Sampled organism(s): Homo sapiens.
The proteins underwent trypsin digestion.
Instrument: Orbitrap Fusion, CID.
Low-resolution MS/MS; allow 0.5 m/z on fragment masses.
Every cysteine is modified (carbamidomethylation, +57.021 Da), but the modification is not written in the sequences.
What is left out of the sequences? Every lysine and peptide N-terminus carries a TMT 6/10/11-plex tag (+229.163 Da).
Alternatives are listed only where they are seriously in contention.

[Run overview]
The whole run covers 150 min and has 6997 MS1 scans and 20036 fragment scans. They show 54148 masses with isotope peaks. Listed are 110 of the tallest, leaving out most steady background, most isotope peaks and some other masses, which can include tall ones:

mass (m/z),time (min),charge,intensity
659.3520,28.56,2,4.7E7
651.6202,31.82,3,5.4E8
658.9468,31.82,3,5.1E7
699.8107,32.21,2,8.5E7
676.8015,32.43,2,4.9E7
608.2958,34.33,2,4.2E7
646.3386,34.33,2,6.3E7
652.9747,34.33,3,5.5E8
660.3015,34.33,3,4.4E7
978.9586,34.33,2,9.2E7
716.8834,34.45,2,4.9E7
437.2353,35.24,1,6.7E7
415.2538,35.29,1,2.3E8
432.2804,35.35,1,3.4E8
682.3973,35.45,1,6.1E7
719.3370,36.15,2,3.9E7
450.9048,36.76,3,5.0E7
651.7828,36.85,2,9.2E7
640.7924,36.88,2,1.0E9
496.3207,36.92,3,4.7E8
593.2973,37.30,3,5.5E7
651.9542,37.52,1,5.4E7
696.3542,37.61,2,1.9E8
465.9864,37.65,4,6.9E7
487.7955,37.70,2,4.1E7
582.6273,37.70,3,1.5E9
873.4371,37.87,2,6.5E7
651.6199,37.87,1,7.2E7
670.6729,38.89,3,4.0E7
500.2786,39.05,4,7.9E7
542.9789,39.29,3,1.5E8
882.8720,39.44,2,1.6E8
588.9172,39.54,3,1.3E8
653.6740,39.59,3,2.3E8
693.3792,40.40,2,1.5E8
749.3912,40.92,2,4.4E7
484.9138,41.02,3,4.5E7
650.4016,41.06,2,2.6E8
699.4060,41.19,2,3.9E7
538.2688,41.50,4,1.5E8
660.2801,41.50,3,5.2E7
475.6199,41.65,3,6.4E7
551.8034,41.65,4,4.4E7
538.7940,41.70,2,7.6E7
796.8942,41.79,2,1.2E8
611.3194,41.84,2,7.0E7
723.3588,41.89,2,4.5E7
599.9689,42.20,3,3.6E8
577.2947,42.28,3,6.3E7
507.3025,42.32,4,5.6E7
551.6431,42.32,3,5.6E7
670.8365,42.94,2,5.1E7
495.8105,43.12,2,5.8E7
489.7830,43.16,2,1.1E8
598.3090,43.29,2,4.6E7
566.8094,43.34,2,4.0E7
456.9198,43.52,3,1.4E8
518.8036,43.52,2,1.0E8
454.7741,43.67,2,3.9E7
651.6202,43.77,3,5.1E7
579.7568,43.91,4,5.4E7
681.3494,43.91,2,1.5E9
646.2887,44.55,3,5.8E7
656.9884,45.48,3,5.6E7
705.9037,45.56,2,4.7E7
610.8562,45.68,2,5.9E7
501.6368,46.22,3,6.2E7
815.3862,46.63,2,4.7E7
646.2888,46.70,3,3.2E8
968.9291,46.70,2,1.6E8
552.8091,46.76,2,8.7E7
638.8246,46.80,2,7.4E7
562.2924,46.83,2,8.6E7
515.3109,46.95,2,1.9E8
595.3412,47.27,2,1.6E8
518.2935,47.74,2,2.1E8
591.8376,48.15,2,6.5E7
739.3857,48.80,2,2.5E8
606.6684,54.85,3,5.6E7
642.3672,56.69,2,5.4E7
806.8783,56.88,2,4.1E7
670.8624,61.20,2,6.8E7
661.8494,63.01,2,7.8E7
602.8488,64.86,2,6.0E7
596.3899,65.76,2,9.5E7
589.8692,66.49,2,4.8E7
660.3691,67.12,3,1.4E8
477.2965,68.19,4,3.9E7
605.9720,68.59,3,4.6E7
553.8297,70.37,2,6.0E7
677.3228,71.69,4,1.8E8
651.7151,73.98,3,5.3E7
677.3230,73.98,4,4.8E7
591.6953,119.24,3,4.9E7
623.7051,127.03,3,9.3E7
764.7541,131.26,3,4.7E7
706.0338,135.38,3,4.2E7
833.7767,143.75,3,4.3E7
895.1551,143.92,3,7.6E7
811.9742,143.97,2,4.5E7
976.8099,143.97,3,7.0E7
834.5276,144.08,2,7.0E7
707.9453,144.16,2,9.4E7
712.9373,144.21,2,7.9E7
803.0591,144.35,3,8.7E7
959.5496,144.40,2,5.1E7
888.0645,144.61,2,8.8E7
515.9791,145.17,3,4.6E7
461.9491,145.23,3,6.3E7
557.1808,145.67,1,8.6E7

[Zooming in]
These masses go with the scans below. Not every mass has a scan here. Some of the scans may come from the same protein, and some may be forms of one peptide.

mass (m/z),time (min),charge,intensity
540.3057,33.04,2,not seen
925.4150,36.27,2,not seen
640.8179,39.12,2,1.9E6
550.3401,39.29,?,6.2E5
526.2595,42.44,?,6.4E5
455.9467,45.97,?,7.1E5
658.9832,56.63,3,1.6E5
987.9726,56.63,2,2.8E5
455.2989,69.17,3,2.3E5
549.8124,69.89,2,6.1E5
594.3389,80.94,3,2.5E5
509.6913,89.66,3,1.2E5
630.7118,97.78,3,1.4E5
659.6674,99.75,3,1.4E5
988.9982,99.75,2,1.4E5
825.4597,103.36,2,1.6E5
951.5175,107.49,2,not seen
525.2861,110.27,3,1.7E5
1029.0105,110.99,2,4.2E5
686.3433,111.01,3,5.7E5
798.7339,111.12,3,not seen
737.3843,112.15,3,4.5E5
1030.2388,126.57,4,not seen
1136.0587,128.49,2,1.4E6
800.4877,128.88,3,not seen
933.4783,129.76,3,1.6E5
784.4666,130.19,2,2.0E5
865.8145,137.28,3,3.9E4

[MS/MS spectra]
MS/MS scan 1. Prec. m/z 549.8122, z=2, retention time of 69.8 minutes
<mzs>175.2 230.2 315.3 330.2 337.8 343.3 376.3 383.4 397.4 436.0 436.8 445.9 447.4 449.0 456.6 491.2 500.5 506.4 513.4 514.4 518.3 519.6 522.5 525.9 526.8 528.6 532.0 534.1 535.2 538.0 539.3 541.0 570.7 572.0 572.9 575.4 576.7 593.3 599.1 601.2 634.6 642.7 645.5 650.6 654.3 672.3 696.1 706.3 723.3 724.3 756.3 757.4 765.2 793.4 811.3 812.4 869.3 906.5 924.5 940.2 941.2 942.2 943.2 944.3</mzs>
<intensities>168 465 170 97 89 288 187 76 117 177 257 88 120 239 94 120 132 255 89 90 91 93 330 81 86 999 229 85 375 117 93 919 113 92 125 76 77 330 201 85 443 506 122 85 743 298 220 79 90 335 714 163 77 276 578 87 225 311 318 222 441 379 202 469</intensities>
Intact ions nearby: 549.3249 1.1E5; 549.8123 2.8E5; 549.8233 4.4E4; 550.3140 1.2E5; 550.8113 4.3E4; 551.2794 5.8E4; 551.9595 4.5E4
Best hit: IYSMSLR (confidence 98%)
Peak annotations: y1 (175.2), a1 (315.3), b1 (343.3), b2 or y4 (506.4), precursor-H2O 2+ (541.0), y5 or b3 (593.3), b4-H2O (706.3), b4 (724.3), y6 (756.3), y6 isotope (757.4), b5-H2O (793.4), b5 (811.3), b5 isotope (812.4), b6-H2O (906.5), b6 (924.5)

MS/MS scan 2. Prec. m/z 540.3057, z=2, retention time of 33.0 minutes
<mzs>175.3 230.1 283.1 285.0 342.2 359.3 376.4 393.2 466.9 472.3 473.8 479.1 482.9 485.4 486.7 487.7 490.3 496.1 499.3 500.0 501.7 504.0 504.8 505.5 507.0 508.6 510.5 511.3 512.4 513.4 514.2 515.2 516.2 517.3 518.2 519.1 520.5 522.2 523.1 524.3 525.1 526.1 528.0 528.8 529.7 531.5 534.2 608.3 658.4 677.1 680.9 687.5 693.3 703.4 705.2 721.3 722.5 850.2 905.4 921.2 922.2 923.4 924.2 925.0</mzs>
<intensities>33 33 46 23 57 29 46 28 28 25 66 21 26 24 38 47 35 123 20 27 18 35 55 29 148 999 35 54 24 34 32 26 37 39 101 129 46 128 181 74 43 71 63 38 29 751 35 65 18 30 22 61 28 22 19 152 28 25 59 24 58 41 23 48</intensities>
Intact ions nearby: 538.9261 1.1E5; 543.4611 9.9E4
Best hit: YNTLPSR (confidence 95%)
Peak annotations: y3 (359.3), b1 (393.2), b2 (507.0), precursor-H2O 2+ (531.5), b3 (608.3), b4-H2O (703.4), b4 (721.3), b6 (905.4)

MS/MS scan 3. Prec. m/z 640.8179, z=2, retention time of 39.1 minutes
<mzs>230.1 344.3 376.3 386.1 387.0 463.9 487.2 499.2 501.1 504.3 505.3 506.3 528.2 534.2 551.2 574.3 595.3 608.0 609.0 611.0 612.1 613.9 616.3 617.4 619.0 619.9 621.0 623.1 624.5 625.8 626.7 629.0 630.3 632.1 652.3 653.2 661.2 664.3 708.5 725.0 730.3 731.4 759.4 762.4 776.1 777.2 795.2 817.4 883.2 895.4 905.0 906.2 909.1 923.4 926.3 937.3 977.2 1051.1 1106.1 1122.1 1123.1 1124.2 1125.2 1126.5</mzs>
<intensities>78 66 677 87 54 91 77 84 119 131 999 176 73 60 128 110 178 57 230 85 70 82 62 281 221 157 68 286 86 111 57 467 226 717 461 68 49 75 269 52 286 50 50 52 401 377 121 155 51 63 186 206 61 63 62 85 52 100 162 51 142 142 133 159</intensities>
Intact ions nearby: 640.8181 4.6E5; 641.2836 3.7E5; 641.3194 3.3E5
Best hit: NCLLSCER (confidence 99%)
Peak annotations: b1 (344.3), y3 (463.9), b2-NH3 (487.2), b2 (504.3), y4-NH3 (534.2), y4 (551.2), b3 (617.4), precursor-H2O 2+ (632.1), y5 (664.3), b4 (730.3), b4 isotope (731.4), y6-H2O (759.4), b5 (817.4), y7 (937.3), b6 (977.2)

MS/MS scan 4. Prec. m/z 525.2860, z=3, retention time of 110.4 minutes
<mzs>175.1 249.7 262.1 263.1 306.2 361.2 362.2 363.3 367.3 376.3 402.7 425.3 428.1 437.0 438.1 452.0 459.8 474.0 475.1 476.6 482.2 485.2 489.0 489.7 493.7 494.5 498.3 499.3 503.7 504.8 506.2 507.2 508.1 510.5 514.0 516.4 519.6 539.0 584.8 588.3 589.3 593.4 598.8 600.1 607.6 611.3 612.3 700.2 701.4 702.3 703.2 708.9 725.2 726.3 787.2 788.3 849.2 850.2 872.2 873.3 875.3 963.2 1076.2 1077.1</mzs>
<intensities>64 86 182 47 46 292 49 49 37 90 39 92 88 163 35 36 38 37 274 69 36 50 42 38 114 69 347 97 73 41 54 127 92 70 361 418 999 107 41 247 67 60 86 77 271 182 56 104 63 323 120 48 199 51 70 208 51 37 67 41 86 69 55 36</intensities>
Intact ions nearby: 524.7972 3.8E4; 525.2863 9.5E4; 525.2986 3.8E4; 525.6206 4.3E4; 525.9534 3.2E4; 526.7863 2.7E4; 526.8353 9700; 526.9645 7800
Best hit: STGLNFNLHWR (confidence 99%)
Peak annotations: y1 (175.1), y3 2+ (249.7), y4 2+ (306.2), y2 (361.2), y2 isotope (362.2), y5 2+ (363.3), b6 2+ (425.3), y6 2+ (437.0), b3 (475.1), b7 2+ (482.2), y7 2+ (493.7), y3 (498.3), y3 isotope (499.3), precursor-H2O 3+ (519.6), b8 2+ (539.0), b4 (588.3), b4 isotope (589.3), b9 2+ (607.6), y4 (611.3), y4 isotope (612.3), b10 2+ (700.2), b5 (702.3), b5 isotope (703.2), y5 (725.2), y5 isotope (726.3)

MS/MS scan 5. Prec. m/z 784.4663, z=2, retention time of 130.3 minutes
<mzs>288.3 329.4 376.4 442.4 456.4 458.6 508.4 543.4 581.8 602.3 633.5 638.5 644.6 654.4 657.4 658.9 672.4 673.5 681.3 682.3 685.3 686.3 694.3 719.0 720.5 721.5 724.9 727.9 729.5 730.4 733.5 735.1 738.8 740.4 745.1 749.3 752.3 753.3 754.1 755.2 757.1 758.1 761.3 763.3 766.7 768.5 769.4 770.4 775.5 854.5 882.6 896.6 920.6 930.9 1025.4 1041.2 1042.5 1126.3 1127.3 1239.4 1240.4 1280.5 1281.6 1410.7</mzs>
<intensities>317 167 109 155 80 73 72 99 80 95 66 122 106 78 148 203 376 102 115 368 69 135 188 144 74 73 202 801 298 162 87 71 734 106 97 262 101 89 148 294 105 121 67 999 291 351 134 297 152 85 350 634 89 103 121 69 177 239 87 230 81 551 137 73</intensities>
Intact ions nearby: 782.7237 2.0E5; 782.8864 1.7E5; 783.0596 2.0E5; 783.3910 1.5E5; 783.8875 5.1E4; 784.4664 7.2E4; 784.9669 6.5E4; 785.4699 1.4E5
Best hit: VITEPIPVSDLR (confidence 99%)
Peak annotations: y2 (288.3), b1 (329.4), b2 (442.4), b3 (543.4), b4-H2O (654.4), b4 (672.4), b4 isotope (673.5), y6 (686.3), precursor-H2O 2+ (775.5), b6 (882.6), y8 (896.6)

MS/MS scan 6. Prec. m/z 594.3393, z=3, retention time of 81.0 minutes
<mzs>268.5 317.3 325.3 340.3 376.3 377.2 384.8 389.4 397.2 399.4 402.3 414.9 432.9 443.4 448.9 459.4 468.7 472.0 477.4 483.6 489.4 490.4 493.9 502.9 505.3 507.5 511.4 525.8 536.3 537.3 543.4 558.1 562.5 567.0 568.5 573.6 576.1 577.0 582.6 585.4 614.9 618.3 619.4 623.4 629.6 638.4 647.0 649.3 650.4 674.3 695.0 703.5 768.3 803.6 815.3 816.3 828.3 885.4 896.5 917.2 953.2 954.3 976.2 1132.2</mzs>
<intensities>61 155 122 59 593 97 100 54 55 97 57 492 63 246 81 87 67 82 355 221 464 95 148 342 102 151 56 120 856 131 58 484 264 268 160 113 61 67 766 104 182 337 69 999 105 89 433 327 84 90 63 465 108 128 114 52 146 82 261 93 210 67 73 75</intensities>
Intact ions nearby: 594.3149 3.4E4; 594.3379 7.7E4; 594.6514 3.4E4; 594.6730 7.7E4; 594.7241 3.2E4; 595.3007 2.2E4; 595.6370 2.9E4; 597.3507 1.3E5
Best hit: SPPPCQGPIEIK (confidence 99%)
Peak annotations: b1 (317.3), y1 (376.3), y1 isotope (377.2), y5 2+ (414.9), y6 2+ (443.4), b6 2+ (448.9), b7 2+ (477.4), y2 (489.4), y2 isotope (490.4), y7 2+ (507.5), b3 (511.4), b8 2+ (525.8), b9-H2O 2+ (573.6), b9 2+ (582.6), y3 (618.3), y3 isotope (619.4), b10 2+ (647.0), b11 2+ (703.5), b5 (768.3), y6 (885.4), b6 (896.5)

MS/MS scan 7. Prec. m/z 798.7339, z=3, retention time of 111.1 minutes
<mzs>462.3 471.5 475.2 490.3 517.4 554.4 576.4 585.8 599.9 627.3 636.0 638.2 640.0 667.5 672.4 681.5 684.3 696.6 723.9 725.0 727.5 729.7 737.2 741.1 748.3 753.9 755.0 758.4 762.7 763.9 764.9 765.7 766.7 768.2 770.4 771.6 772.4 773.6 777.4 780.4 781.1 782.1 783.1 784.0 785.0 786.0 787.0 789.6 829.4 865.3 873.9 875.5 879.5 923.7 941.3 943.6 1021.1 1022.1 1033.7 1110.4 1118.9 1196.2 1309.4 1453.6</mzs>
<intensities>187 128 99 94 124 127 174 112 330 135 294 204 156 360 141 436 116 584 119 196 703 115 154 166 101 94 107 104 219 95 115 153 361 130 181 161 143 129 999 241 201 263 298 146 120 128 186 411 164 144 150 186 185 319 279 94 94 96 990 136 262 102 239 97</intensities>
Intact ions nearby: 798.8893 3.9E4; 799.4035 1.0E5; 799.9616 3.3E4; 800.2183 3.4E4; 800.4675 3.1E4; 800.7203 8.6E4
Best hit: IFHGIGSPCYPAQVYGQDR (confidence 99%)
Peak annotations: a2 (462.3), b7 2+ (471.5), y4 (475.2), b2 (490.3), y9 2+ (517.4), b9 2+ (599.9), b3 (627.3), y5 (638.2), b10-H2O 2+ (672.4), b10 2+ (681.5), b4 (684.3), y12 2+ (727.5), b11 2+ (729.7), y6 (737.2), b12 2+ (765.7), b13 2+ (829.4), y7 (865.3), b7 (941.3), y9 (1033.7), b18 2+ (1110.4), y12 (1453.6)

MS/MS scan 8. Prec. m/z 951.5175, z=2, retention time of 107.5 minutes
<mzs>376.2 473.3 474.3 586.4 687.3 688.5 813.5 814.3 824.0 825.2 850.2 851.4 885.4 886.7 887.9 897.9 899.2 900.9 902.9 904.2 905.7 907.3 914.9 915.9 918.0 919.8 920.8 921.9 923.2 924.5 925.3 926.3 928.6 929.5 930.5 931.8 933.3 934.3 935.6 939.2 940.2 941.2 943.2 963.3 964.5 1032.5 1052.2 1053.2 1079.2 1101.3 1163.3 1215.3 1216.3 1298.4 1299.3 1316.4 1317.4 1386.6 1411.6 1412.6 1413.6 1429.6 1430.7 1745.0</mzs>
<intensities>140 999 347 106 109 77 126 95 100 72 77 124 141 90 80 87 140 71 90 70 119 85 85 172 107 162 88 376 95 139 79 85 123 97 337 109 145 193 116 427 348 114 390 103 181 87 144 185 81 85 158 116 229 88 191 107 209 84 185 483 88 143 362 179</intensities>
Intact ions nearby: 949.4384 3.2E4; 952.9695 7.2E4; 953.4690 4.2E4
Best hit: ENSTYDLYTIPK (confidence 99%)
Peak annotations: y1 (376.2), y2 (473.3), y2 isotope (474.3), y3 (586.4), y4 (687.3), y5 (850.2), b6 (939.2), y6 (963.3), b8 (1215.3), b9-H2O (1298.4), b9 (1316.4), b10-H2O or y10-H2O (1411.6), b10-NH3 or y10-NH3 (1412.6), b10 or y10 (1429.6)

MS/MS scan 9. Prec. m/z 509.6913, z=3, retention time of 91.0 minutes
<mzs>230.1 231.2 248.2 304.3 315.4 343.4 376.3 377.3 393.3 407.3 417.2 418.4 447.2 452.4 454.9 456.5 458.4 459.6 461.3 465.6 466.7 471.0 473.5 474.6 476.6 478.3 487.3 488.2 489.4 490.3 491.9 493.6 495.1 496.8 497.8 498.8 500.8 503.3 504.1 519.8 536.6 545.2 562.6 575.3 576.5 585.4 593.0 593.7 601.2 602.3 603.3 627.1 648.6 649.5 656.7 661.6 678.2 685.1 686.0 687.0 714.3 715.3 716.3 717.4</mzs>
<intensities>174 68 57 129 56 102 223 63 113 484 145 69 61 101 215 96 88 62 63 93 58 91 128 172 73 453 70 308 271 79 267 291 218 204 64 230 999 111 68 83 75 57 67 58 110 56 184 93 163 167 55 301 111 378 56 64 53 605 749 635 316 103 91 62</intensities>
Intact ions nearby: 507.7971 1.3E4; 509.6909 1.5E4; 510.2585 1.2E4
Best hit: ILKPQLK (confidence 90%)
Peak annotations: a1 (315.4), b1 (343.4), y1 (376.3), y1 isotope (377.3), b3 2+ (407.3), b5 2+ (519.8), y5 2+ (536.6), b6 2+ (576.5), y6 2+ (593.0), y4 (714.3), y4 isotope (715.3)

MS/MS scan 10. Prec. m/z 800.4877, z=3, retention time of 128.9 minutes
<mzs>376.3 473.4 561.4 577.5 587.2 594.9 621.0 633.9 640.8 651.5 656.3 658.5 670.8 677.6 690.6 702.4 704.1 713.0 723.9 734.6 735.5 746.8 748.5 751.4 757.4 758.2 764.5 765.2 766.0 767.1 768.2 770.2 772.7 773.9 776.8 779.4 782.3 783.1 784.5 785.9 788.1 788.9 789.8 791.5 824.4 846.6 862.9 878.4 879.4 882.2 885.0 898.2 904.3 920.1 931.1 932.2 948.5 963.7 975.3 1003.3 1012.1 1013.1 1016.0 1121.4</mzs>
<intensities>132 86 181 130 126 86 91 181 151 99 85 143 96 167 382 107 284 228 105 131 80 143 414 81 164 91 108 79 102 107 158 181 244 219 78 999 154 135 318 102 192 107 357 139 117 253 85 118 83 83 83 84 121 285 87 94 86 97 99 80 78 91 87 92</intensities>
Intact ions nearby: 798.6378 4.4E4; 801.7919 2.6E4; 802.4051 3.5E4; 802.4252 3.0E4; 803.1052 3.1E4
Best hit: KPIVEQLSAATIEGQK (confidence 99%)
Peak annotations: y1 (376.3), y3 (561.4), b6 2+ (577.5), b7 2+ (633.9), b8 2+ (677.6), y4 (690.6), b9 2+ (713.0), b10 2+ (748.5), b13 2+ (920.1), b14 2+ (948.5)

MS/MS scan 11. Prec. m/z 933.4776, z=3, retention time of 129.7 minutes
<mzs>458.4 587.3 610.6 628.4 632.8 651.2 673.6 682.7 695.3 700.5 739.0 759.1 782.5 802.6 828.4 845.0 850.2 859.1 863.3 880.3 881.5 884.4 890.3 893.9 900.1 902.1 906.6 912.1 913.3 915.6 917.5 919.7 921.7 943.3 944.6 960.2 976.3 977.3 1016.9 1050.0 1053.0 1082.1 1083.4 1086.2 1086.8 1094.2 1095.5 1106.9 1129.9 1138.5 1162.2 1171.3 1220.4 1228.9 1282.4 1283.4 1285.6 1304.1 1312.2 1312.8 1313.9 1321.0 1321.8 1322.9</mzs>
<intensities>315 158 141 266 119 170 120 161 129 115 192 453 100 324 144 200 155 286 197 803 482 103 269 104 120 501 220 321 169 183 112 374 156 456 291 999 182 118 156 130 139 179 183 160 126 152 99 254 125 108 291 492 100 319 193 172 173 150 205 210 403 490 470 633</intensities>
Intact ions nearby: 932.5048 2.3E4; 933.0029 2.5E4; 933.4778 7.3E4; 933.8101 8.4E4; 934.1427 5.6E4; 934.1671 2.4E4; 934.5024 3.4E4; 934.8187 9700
Best hit: LDELQDKSESLSDNATAFSNR (confidence 99%)
Peak annotations: b2 (458.4), b3 (587.3), y6 (695.3), b4 or y17 3+ (700.5), b9 2+ (759.1), b10 2+ (802.6), b5 (828.4), b11 2+ (859.1), y8-NH3 (863.3), y8 (880.3), y8 isotope (881.5), b6 (943.3), b13 2+ (960.2), b14 2+ (1016.9), y17 2+ (1050.0), b15 2+ (1053.0), y18 2+ (1106.9), b17 2+ (1138.5), y19 2+ (1171.3), y20 2+ (1228.9), y12 (1282.4), y12 isotope (1283.4), b20 2+ (1312.8)

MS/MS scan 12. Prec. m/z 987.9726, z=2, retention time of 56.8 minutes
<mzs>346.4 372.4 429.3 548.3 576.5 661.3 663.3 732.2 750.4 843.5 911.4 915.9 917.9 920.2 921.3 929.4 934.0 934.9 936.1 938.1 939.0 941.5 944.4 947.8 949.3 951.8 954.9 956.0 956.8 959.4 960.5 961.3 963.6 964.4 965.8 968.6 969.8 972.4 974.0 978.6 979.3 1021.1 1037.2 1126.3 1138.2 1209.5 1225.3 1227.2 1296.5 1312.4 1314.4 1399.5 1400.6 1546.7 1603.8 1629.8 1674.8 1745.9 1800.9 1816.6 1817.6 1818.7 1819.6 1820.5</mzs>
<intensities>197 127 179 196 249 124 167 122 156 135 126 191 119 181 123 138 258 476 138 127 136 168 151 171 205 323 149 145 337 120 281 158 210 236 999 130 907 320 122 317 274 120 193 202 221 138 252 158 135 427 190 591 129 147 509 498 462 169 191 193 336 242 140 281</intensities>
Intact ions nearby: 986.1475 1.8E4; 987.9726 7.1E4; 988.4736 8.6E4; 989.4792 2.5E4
Best hit: AAGFSSSTTSTSWEGNR (confidence 99%)
Peak annotations: b3 (429.3), a4 (548.3), b4 (576.5), y5 (661.3), b5 (663.3), b6-H2O (732.2), b6 (750.4), precursor-H2O 2+ (978.6), y9 (1037.2), b10 (1126.3), y10 (1138.2), b11-H2O (1209.5), y11 (1225.3), b12-H2O (1296.5), y12 (1312.4), b12 (1314.4), y13 (1399.5), y13 isotope (1400.6), y14 (1546.7), y15 (1603.8), b14 (1629.8), y16 (1674.8), b16 (1800.9)

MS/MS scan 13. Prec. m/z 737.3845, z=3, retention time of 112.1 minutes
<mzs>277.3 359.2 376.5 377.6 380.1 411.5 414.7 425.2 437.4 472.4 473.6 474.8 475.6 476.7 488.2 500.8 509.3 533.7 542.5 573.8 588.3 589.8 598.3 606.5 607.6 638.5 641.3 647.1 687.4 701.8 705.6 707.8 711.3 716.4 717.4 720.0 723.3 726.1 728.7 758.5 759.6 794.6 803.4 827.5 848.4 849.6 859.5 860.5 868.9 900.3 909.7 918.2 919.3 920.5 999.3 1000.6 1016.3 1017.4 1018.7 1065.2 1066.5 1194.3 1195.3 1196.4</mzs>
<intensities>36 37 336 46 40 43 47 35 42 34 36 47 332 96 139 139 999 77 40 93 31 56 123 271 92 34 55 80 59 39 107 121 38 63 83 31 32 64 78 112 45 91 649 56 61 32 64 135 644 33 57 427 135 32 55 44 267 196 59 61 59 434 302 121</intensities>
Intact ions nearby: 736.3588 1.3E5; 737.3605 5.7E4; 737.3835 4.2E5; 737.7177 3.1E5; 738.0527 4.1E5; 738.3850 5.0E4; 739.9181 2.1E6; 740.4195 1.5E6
Best hit: EITNACFEPANQMVK (confidence 99%)
Peak annotations: b1 (359.2), y1 (376.5), y1 isotope (377.6), b2 (472.4), y2 (475.6), y2 isotope (476.7), y8 2+ (573.8), b8 2+ (598.3), y3 (606.5), y3 isotope (607.6), b4 (687.4), y4-NH3 (717.4), b5 (758.5), b5 isotope (759.6), b13 2+ (868.9), b14 2+ (918.2)

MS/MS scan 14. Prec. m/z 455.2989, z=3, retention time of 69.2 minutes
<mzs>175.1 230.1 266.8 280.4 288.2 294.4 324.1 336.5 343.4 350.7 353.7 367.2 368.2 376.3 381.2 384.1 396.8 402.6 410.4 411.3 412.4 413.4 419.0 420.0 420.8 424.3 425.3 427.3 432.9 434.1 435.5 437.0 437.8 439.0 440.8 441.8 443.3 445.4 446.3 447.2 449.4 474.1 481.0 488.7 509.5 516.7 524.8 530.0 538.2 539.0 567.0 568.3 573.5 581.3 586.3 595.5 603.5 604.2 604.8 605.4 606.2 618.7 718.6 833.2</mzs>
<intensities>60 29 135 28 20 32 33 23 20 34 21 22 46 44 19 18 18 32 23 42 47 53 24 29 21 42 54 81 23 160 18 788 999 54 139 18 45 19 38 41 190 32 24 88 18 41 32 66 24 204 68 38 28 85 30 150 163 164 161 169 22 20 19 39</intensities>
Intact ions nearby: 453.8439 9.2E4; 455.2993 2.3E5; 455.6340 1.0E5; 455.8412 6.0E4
Best hit: KLFQTLR (confidence 90%)
Peak annotations: y1 (175.1), precursor-H2O 3+ (449.4), b4 2+ (488.7), b5 2+ (539.0), b6 2+ (595.5)

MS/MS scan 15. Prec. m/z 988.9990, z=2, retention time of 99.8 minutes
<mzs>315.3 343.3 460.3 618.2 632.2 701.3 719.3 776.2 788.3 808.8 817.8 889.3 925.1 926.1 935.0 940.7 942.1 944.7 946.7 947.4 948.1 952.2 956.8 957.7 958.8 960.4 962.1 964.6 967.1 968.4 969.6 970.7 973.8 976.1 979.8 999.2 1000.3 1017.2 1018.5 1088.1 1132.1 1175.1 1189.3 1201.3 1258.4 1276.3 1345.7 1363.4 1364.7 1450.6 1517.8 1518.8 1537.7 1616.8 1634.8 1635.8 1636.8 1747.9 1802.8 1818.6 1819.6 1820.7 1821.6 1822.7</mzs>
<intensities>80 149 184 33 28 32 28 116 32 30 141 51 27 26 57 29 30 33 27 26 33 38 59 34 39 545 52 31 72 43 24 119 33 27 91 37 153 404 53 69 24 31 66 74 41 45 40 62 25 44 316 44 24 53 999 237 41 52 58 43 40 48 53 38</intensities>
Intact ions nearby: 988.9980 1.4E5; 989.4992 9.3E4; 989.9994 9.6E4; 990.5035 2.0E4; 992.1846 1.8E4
Best hit: LPSSSSGDQLGSGDWVR (confidence 99%)
Peak annotations: a1 (315.3), b1 (343.3), y3 (460.3), y5 (632.2), y6 (719.3), y7 (776.2), b6 (788.3), y16 2+ (817.8), y8 (889.3), b8 (960.4), precursor-H2O 2+ (979.8), y9-NH3 (1000.3), y9 (1017.2), y11 (1189.3), b12 (1345.7), y13 (1363.4), y14 (1450.6), b14 (1517.8), b14 isotope (1518.8), y15 (1537.7), y16 (1634.8), y16 isotope (1635.8), b16 (1802.8)

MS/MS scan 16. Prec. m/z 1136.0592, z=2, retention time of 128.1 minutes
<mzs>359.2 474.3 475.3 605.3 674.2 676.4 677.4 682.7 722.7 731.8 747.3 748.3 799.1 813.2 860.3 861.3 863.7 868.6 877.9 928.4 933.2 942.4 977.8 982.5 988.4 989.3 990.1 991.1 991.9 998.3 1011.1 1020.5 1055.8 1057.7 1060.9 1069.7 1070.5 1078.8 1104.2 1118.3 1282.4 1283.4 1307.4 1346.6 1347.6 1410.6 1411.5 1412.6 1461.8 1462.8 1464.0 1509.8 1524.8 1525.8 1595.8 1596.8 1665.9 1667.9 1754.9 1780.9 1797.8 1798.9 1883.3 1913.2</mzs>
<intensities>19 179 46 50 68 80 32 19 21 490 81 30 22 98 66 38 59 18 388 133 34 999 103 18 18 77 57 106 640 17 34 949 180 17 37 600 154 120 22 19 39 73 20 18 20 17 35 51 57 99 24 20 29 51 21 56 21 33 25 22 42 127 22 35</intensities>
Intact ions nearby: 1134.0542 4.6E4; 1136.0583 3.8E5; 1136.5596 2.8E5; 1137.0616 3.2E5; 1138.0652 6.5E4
Best hit: EDMAALEKDYEEVGVD (confidence 99%)
Peak annotations: b1 (359.2), b2 (474.3), b2 isotope (475.3), b3 (605.3), b4 (676.4), b4 isotope (677.4), b9 2+ (731.8), b5 (747.3), b5 isotope (748.3), b10 2+ (813.2), b6 (860.3), b6 isotope (861.3), b11 2+ (877.9), b12 2+ (942.4), b7 (989.3), b7 isotope (990.1), b13 2+ (991.9), b14 2+ (1020.5), b15 2+ (1069.7), y10 (1411.5), b9 (1461.8), y11 (1524.8), y12 (1595.8), a10 (1596.8), y14-NH3 (1780.9), y14 (1797.8)

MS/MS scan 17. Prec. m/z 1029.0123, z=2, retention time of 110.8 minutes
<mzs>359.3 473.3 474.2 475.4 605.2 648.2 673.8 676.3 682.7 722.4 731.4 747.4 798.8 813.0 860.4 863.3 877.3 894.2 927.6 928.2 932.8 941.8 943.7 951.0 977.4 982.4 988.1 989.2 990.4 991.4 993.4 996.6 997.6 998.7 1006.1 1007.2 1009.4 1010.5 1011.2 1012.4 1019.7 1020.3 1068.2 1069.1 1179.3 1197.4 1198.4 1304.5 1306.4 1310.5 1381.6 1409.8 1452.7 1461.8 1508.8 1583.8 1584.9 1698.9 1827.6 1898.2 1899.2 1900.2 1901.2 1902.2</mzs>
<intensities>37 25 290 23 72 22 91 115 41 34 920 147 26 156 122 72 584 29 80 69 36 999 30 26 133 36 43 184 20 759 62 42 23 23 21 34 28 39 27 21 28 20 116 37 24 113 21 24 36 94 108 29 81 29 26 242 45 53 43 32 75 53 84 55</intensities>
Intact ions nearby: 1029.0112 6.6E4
Relative to scan 16, this peptide measures about 214.09 Da lighter. Shared peaks include scan 16's b3, b4, b5, b6, b7, b9, b9 2+ and b10 2+. Shifted by that mass: scan 16's y10 to 1197.4 (y8 here), y11 to 1310.5 (y9 here), y12 to 1381.6 (y10 here), y14 to 1583.8 (y12 here).
Best hit: EDMAALEKDYEEVG (confidence 99%)
Peak annotations: b1 (359.3), b2 (474.2), b3 (605.2), a4 (648.2), b8 2+ (673.8), b4 (676.3), b9 2+ (731.4), b5 (747.4), b10 2+ (813.0), b6 (860.4), b11 2+ (877.3), b12 2+ (941.8), b7 (989.2), b13 2+ (991.4), y8 (1197.4), y8 isotope (1198.4), y9 (1310.5), y10 (1381.6), y11 (1452.7), b9 (1461.8), y12 (1583.8), y12 isotope (1584.9), y13 (1698.9)

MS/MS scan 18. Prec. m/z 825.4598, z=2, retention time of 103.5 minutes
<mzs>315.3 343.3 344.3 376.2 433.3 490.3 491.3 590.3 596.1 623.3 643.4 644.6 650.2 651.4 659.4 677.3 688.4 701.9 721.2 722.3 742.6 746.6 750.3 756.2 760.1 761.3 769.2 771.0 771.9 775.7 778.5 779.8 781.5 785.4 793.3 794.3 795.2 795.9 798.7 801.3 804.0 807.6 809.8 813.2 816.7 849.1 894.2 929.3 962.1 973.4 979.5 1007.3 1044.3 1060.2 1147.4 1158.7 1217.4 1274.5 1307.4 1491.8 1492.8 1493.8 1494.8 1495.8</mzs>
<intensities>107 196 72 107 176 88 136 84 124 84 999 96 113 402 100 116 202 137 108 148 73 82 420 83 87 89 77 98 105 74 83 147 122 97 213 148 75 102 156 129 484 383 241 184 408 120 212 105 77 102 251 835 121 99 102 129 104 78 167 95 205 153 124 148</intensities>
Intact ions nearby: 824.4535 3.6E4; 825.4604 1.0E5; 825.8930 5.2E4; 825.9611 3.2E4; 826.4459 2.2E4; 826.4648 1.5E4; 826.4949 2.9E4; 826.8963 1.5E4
Best hit: LCSSCGLPLGK (confidence 99%)
Peak annotations: a1 (315.3), b1 (343.3), y1 (376.2), y2 (433.3), b3 (590.3), y4 (643.4), y4 isotope (644.6), b4 (677.3), y5 (756.2), y6 (813.2), precursor-H2O 2+ (816.7), b6 (894.2), y7 (973.4), b7 (1007.3), y8 (1060.2), y9 (1147.4), b9 (1217.4), b10 (1274.5), y10 (1307.4)

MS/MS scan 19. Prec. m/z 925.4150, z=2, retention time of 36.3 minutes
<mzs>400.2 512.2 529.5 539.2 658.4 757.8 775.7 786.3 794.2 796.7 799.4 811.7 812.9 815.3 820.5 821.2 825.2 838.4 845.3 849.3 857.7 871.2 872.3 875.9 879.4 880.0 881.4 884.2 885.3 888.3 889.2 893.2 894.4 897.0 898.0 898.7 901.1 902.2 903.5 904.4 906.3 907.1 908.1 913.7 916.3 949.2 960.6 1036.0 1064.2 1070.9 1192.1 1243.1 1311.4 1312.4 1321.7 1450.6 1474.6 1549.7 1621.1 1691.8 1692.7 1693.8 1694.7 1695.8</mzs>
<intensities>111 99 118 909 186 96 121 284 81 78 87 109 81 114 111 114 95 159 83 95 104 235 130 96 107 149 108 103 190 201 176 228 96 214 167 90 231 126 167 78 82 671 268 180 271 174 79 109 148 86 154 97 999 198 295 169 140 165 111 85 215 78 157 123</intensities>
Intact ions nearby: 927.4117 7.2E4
Best hit: AVEEQYSCDYGSGR (confidence 99%)
Peak annotations: b2 (400.2), b3 (529.5), y5 (539.2), b4 (658.4), b5 (786.3), y8-NH3 (884.2), y8 (901.1), y8 isotope (902.2), precursor-H2O 2+ (916.3), y9 (1064.2), b9 (1311.4), b9 isotope (1312.4), y11 (1321.7), y12 (1450.6), b10 (1474.6), y13 (1549.7)

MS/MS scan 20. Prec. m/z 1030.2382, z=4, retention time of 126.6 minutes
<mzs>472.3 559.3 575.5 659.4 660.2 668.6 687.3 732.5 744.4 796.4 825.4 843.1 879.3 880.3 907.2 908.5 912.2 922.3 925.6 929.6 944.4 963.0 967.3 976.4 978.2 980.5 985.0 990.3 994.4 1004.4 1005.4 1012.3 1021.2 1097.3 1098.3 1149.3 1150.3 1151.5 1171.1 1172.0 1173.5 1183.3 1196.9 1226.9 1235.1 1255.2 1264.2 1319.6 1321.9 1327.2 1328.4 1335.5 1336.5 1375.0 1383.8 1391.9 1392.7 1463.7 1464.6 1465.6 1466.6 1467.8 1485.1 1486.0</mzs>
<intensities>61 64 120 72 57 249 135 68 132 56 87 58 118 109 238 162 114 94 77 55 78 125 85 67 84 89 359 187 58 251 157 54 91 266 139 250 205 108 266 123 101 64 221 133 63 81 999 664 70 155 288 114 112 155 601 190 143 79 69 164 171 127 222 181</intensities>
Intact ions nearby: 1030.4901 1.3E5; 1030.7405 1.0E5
Best hit: NQSQGYNQWQQGQ[+0.9840]FWGQKPWSQHYHQGYY (confidence 40%); else NQSQGYNQWQQGQFWGQKPWSQHYHQGYY with an M+1 precursor (confidence 20%); else NQSQGYNQWQQ[+0.9840]GQFWGQKPWSQHYHQGYY (confidence 15%)
Peak annotations (top candidate): b2 (472.3), b3 (559.3), b4 (687.3), b5 (744.4), y18 3+ (843.1), a6 (879.3), b6 (907.2), b14 2+ (963.0), y7 (967.3), y14 2+ or b7-NH3 (1004.4), b7 (1021.2), y15 2+ (1097.3), b8 (1149.3), b8 isotope (1150.3), y16 2+ (1171.1), b25 3+ (1196.9), y18 2+ (1264.2), y19-NH3 2+ or y19-H2O 2+ (1319.6), b18 2+ (1327.2), y19 2+ (1328.4), b9 (1335.5), b9 isotope (1336.5), y20 2+ (1391.9), b10 (1463.7), b10 isotope (1464.6), y11 (1465.6), y11 isotope (1466.6), y21 2+ (1485.1)

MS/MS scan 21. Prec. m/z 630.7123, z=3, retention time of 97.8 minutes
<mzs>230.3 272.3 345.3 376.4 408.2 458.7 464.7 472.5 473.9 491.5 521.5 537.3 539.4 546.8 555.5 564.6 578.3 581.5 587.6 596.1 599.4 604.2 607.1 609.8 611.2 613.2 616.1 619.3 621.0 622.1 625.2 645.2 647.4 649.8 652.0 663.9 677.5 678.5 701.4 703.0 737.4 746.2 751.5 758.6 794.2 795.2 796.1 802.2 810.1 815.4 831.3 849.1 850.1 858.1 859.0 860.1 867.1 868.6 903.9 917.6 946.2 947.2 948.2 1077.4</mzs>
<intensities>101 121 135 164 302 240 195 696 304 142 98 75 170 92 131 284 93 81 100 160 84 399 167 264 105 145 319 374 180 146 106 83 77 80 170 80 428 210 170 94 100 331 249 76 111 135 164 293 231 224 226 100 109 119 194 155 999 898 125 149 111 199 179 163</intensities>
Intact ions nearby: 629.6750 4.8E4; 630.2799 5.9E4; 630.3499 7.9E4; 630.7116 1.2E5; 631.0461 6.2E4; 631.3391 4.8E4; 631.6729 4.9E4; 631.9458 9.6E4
Best hit: AVGKEPSLIFTNR (confidence 99%)
Peak annotations: b4 2+ (408.2), b5 2+ (472.5), y4 (537.3), b7-H2O 2+ (555.5), b7 2+ (564.6), b8 2+ (621.0), b9 2+ (677.5), y11 2+ (746.2), b12 2+ (859.0)

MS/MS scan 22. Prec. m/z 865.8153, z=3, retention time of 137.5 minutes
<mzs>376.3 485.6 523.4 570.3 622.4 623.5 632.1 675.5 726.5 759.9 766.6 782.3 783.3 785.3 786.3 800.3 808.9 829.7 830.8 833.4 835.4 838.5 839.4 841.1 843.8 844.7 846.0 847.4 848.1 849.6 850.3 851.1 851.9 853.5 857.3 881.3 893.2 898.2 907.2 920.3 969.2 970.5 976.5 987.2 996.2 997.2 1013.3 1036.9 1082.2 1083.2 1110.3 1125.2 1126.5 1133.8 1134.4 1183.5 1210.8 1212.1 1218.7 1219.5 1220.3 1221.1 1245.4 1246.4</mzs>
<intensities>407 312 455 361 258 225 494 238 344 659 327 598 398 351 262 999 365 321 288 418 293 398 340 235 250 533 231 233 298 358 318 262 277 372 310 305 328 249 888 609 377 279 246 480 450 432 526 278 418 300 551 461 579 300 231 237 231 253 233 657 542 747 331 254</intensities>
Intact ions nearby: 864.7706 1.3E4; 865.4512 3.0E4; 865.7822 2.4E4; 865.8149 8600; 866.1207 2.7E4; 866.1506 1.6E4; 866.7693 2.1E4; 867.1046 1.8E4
Best hit: DSPDEFPVYVGINEAKK (confidence 90%)
Peak annotations: y1 (376.3), y11 2+ (838.5), b6 (920.3), y13 2+ (976.5), y16 2+ (1126.5)

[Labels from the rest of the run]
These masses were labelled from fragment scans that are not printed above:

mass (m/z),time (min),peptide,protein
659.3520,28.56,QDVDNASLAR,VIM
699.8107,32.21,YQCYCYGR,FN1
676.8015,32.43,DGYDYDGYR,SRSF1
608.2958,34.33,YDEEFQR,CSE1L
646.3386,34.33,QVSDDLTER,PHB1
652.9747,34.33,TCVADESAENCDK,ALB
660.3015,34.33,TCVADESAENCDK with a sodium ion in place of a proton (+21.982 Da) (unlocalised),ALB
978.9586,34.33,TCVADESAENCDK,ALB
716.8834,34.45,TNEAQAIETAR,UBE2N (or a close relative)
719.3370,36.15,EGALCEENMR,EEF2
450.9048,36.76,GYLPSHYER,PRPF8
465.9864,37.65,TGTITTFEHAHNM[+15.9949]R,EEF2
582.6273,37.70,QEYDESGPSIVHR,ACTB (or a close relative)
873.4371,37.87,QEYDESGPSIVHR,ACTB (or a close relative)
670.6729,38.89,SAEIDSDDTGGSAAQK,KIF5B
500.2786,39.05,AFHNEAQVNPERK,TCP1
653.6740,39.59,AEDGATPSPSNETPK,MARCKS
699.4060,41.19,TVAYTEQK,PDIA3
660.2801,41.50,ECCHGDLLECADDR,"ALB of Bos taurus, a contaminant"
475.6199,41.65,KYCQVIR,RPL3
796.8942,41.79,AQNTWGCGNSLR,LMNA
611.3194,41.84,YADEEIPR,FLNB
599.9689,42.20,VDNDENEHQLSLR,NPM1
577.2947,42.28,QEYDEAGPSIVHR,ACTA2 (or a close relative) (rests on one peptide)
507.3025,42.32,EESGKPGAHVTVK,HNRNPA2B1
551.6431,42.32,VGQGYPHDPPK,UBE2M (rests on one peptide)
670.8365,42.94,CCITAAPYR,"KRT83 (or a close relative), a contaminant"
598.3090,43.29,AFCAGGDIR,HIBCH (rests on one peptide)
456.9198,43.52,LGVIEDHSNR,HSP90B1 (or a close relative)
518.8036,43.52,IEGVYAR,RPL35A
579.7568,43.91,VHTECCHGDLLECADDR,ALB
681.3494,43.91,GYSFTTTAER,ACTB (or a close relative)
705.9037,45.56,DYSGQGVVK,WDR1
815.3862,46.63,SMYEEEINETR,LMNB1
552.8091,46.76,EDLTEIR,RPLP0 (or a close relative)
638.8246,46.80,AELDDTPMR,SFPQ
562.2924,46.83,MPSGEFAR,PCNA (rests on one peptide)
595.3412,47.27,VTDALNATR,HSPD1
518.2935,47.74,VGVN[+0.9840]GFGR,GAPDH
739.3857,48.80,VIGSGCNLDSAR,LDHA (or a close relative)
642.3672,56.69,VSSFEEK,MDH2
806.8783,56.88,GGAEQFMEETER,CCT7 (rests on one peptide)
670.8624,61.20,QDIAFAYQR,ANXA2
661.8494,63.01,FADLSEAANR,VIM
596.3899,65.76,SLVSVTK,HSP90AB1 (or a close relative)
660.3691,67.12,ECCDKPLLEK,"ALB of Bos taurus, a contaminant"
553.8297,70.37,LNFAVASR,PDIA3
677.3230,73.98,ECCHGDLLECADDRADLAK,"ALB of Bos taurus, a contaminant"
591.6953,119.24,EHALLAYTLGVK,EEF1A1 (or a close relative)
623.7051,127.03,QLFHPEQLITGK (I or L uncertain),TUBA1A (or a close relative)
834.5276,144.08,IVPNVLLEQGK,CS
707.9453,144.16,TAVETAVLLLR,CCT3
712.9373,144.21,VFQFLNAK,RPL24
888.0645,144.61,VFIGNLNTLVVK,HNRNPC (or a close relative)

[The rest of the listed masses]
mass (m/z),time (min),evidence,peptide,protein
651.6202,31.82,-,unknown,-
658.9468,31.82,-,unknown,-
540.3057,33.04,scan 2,YNTLPSR,FMNL2
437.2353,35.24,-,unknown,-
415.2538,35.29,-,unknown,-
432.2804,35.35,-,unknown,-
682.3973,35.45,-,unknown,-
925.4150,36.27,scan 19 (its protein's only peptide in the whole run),AVEEQYSCDYGSGR,SLC25A3 (rests on one peptide)
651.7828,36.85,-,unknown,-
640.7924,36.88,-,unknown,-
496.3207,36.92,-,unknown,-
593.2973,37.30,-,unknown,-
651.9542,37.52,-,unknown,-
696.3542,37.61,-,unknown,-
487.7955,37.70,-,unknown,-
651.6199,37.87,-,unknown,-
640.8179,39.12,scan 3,NCLLSCER,FANCD2
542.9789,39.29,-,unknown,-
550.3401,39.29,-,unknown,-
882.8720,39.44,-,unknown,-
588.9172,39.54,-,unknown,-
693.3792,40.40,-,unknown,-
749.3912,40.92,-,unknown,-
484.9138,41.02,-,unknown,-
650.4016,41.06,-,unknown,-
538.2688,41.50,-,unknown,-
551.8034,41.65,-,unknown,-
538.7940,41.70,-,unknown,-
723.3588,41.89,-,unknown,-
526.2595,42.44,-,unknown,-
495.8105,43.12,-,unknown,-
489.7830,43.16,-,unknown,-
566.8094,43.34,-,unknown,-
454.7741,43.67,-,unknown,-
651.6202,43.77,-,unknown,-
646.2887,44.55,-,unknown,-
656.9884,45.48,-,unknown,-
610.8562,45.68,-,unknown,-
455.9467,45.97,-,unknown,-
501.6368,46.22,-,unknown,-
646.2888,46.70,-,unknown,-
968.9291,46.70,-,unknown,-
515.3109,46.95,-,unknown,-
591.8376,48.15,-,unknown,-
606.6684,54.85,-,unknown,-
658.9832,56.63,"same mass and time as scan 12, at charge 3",AAGFSSSTTSTSWEGNR,DHX29
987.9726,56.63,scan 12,AAGFSSSTTSTSWEGNR,DHX29
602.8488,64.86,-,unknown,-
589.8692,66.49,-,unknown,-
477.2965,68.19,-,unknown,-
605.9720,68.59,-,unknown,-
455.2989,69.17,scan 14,KLFQTLR,FANCD2
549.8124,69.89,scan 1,IYSMSLR,PHIP
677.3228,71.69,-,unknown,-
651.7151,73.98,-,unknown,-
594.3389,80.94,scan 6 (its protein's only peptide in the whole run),SPPPCQGPIEIK,EDNRB (rests on one peptide)
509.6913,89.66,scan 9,ILKPQLK,PHIP
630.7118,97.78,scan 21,AVGKEPSLIFTNR,VLDLR
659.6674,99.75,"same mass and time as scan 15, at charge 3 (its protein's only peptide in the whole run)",LPSSSSGDQLGSGDWVR,SGCB (rests on one peptide)
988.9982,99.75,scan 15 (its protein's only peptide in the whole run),LPSSSSGDQLGSGDWVR,SGCB (rests on one peptide)
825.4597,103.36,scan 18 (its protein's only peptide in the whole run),LCSSCGLPLGK,LIMCH1 (rests on one peptide)
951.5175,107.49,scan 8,ENSTYDLYTIPK,COPA
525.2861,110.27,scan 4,STGLNFNLHWR,HPF1
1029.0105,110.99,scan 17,EDMAALEKDYEEVG,TUBA1A (or a close relative)
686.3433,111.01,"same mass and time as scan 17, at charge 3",EDMAALEKDYEEVG,TUBA1A (or a close relative)
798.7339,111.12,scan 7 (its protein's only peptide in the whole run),IFHGIGSPCYPAQVYGQDR,RECQL4 (rests on one peptide)
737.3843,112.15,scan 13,EITNACFEPANQMVK,TUBA1A (or a close relative)
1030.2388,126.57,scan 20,NQSQGYNQWQQGQ[+0.9840]FWGQKPWSQHYHQGYY (only a guess),"HNRNPU, if the peptide is right"
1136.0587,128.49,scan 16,EDMAALEKDYEEVGVD,TUBA1A (or a close relative)
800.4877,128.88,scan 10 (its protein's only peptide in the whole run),KPIVEQLSAATIEGQK,RFX7 (rests on one peptide)
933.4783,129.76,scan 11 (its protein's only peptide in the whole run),LDELQDKSESLSDNATAFSNR,VAMP4 (rests on one peptide)
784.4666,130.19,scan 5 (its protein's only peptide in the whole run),VITEPIPVSDLR,PTPRJ (rests on one peptide)
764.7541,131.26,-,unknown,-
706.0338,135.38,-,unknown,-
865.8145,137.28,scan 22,DSPDEFPVYVGINEAKK,HPF1
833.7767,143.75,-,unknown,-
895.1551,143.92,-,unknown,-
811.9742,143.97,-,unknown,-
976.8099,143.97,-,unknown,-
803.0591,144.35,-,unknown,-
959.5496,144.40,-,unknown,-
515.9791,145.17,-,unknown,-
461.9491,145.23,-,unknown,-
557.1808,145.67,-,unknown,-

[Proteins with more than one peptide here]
- Scans 1 and 9: 2 peptides of PH-interacting protein (PHIP, Q8WWQ0). These scans cover residues 1403-1409 and 1464-1470 of its 1821 residues.
- Scans 3 and 14: 2 peptides of Fanconi anemia group D2 protein (FANCD2, Q9BXW9). These scans cover residues 78-84 and 112-119 of its 1451 residues.
- Scans 4 and 22: 2 peptides of Histone PARylation factor 1 (HPF1, Q9NWY4). These scans cover residues 97-107 and 134-150 of its 346 residues.
- Scans 13, 16 and 17: 3 peptides of Tubulin alpha-1A chain (TUBA1A, Q71U36). These scans cover residues 290-304 and 423-438 of its 451 residues. Each could also come from a close relative.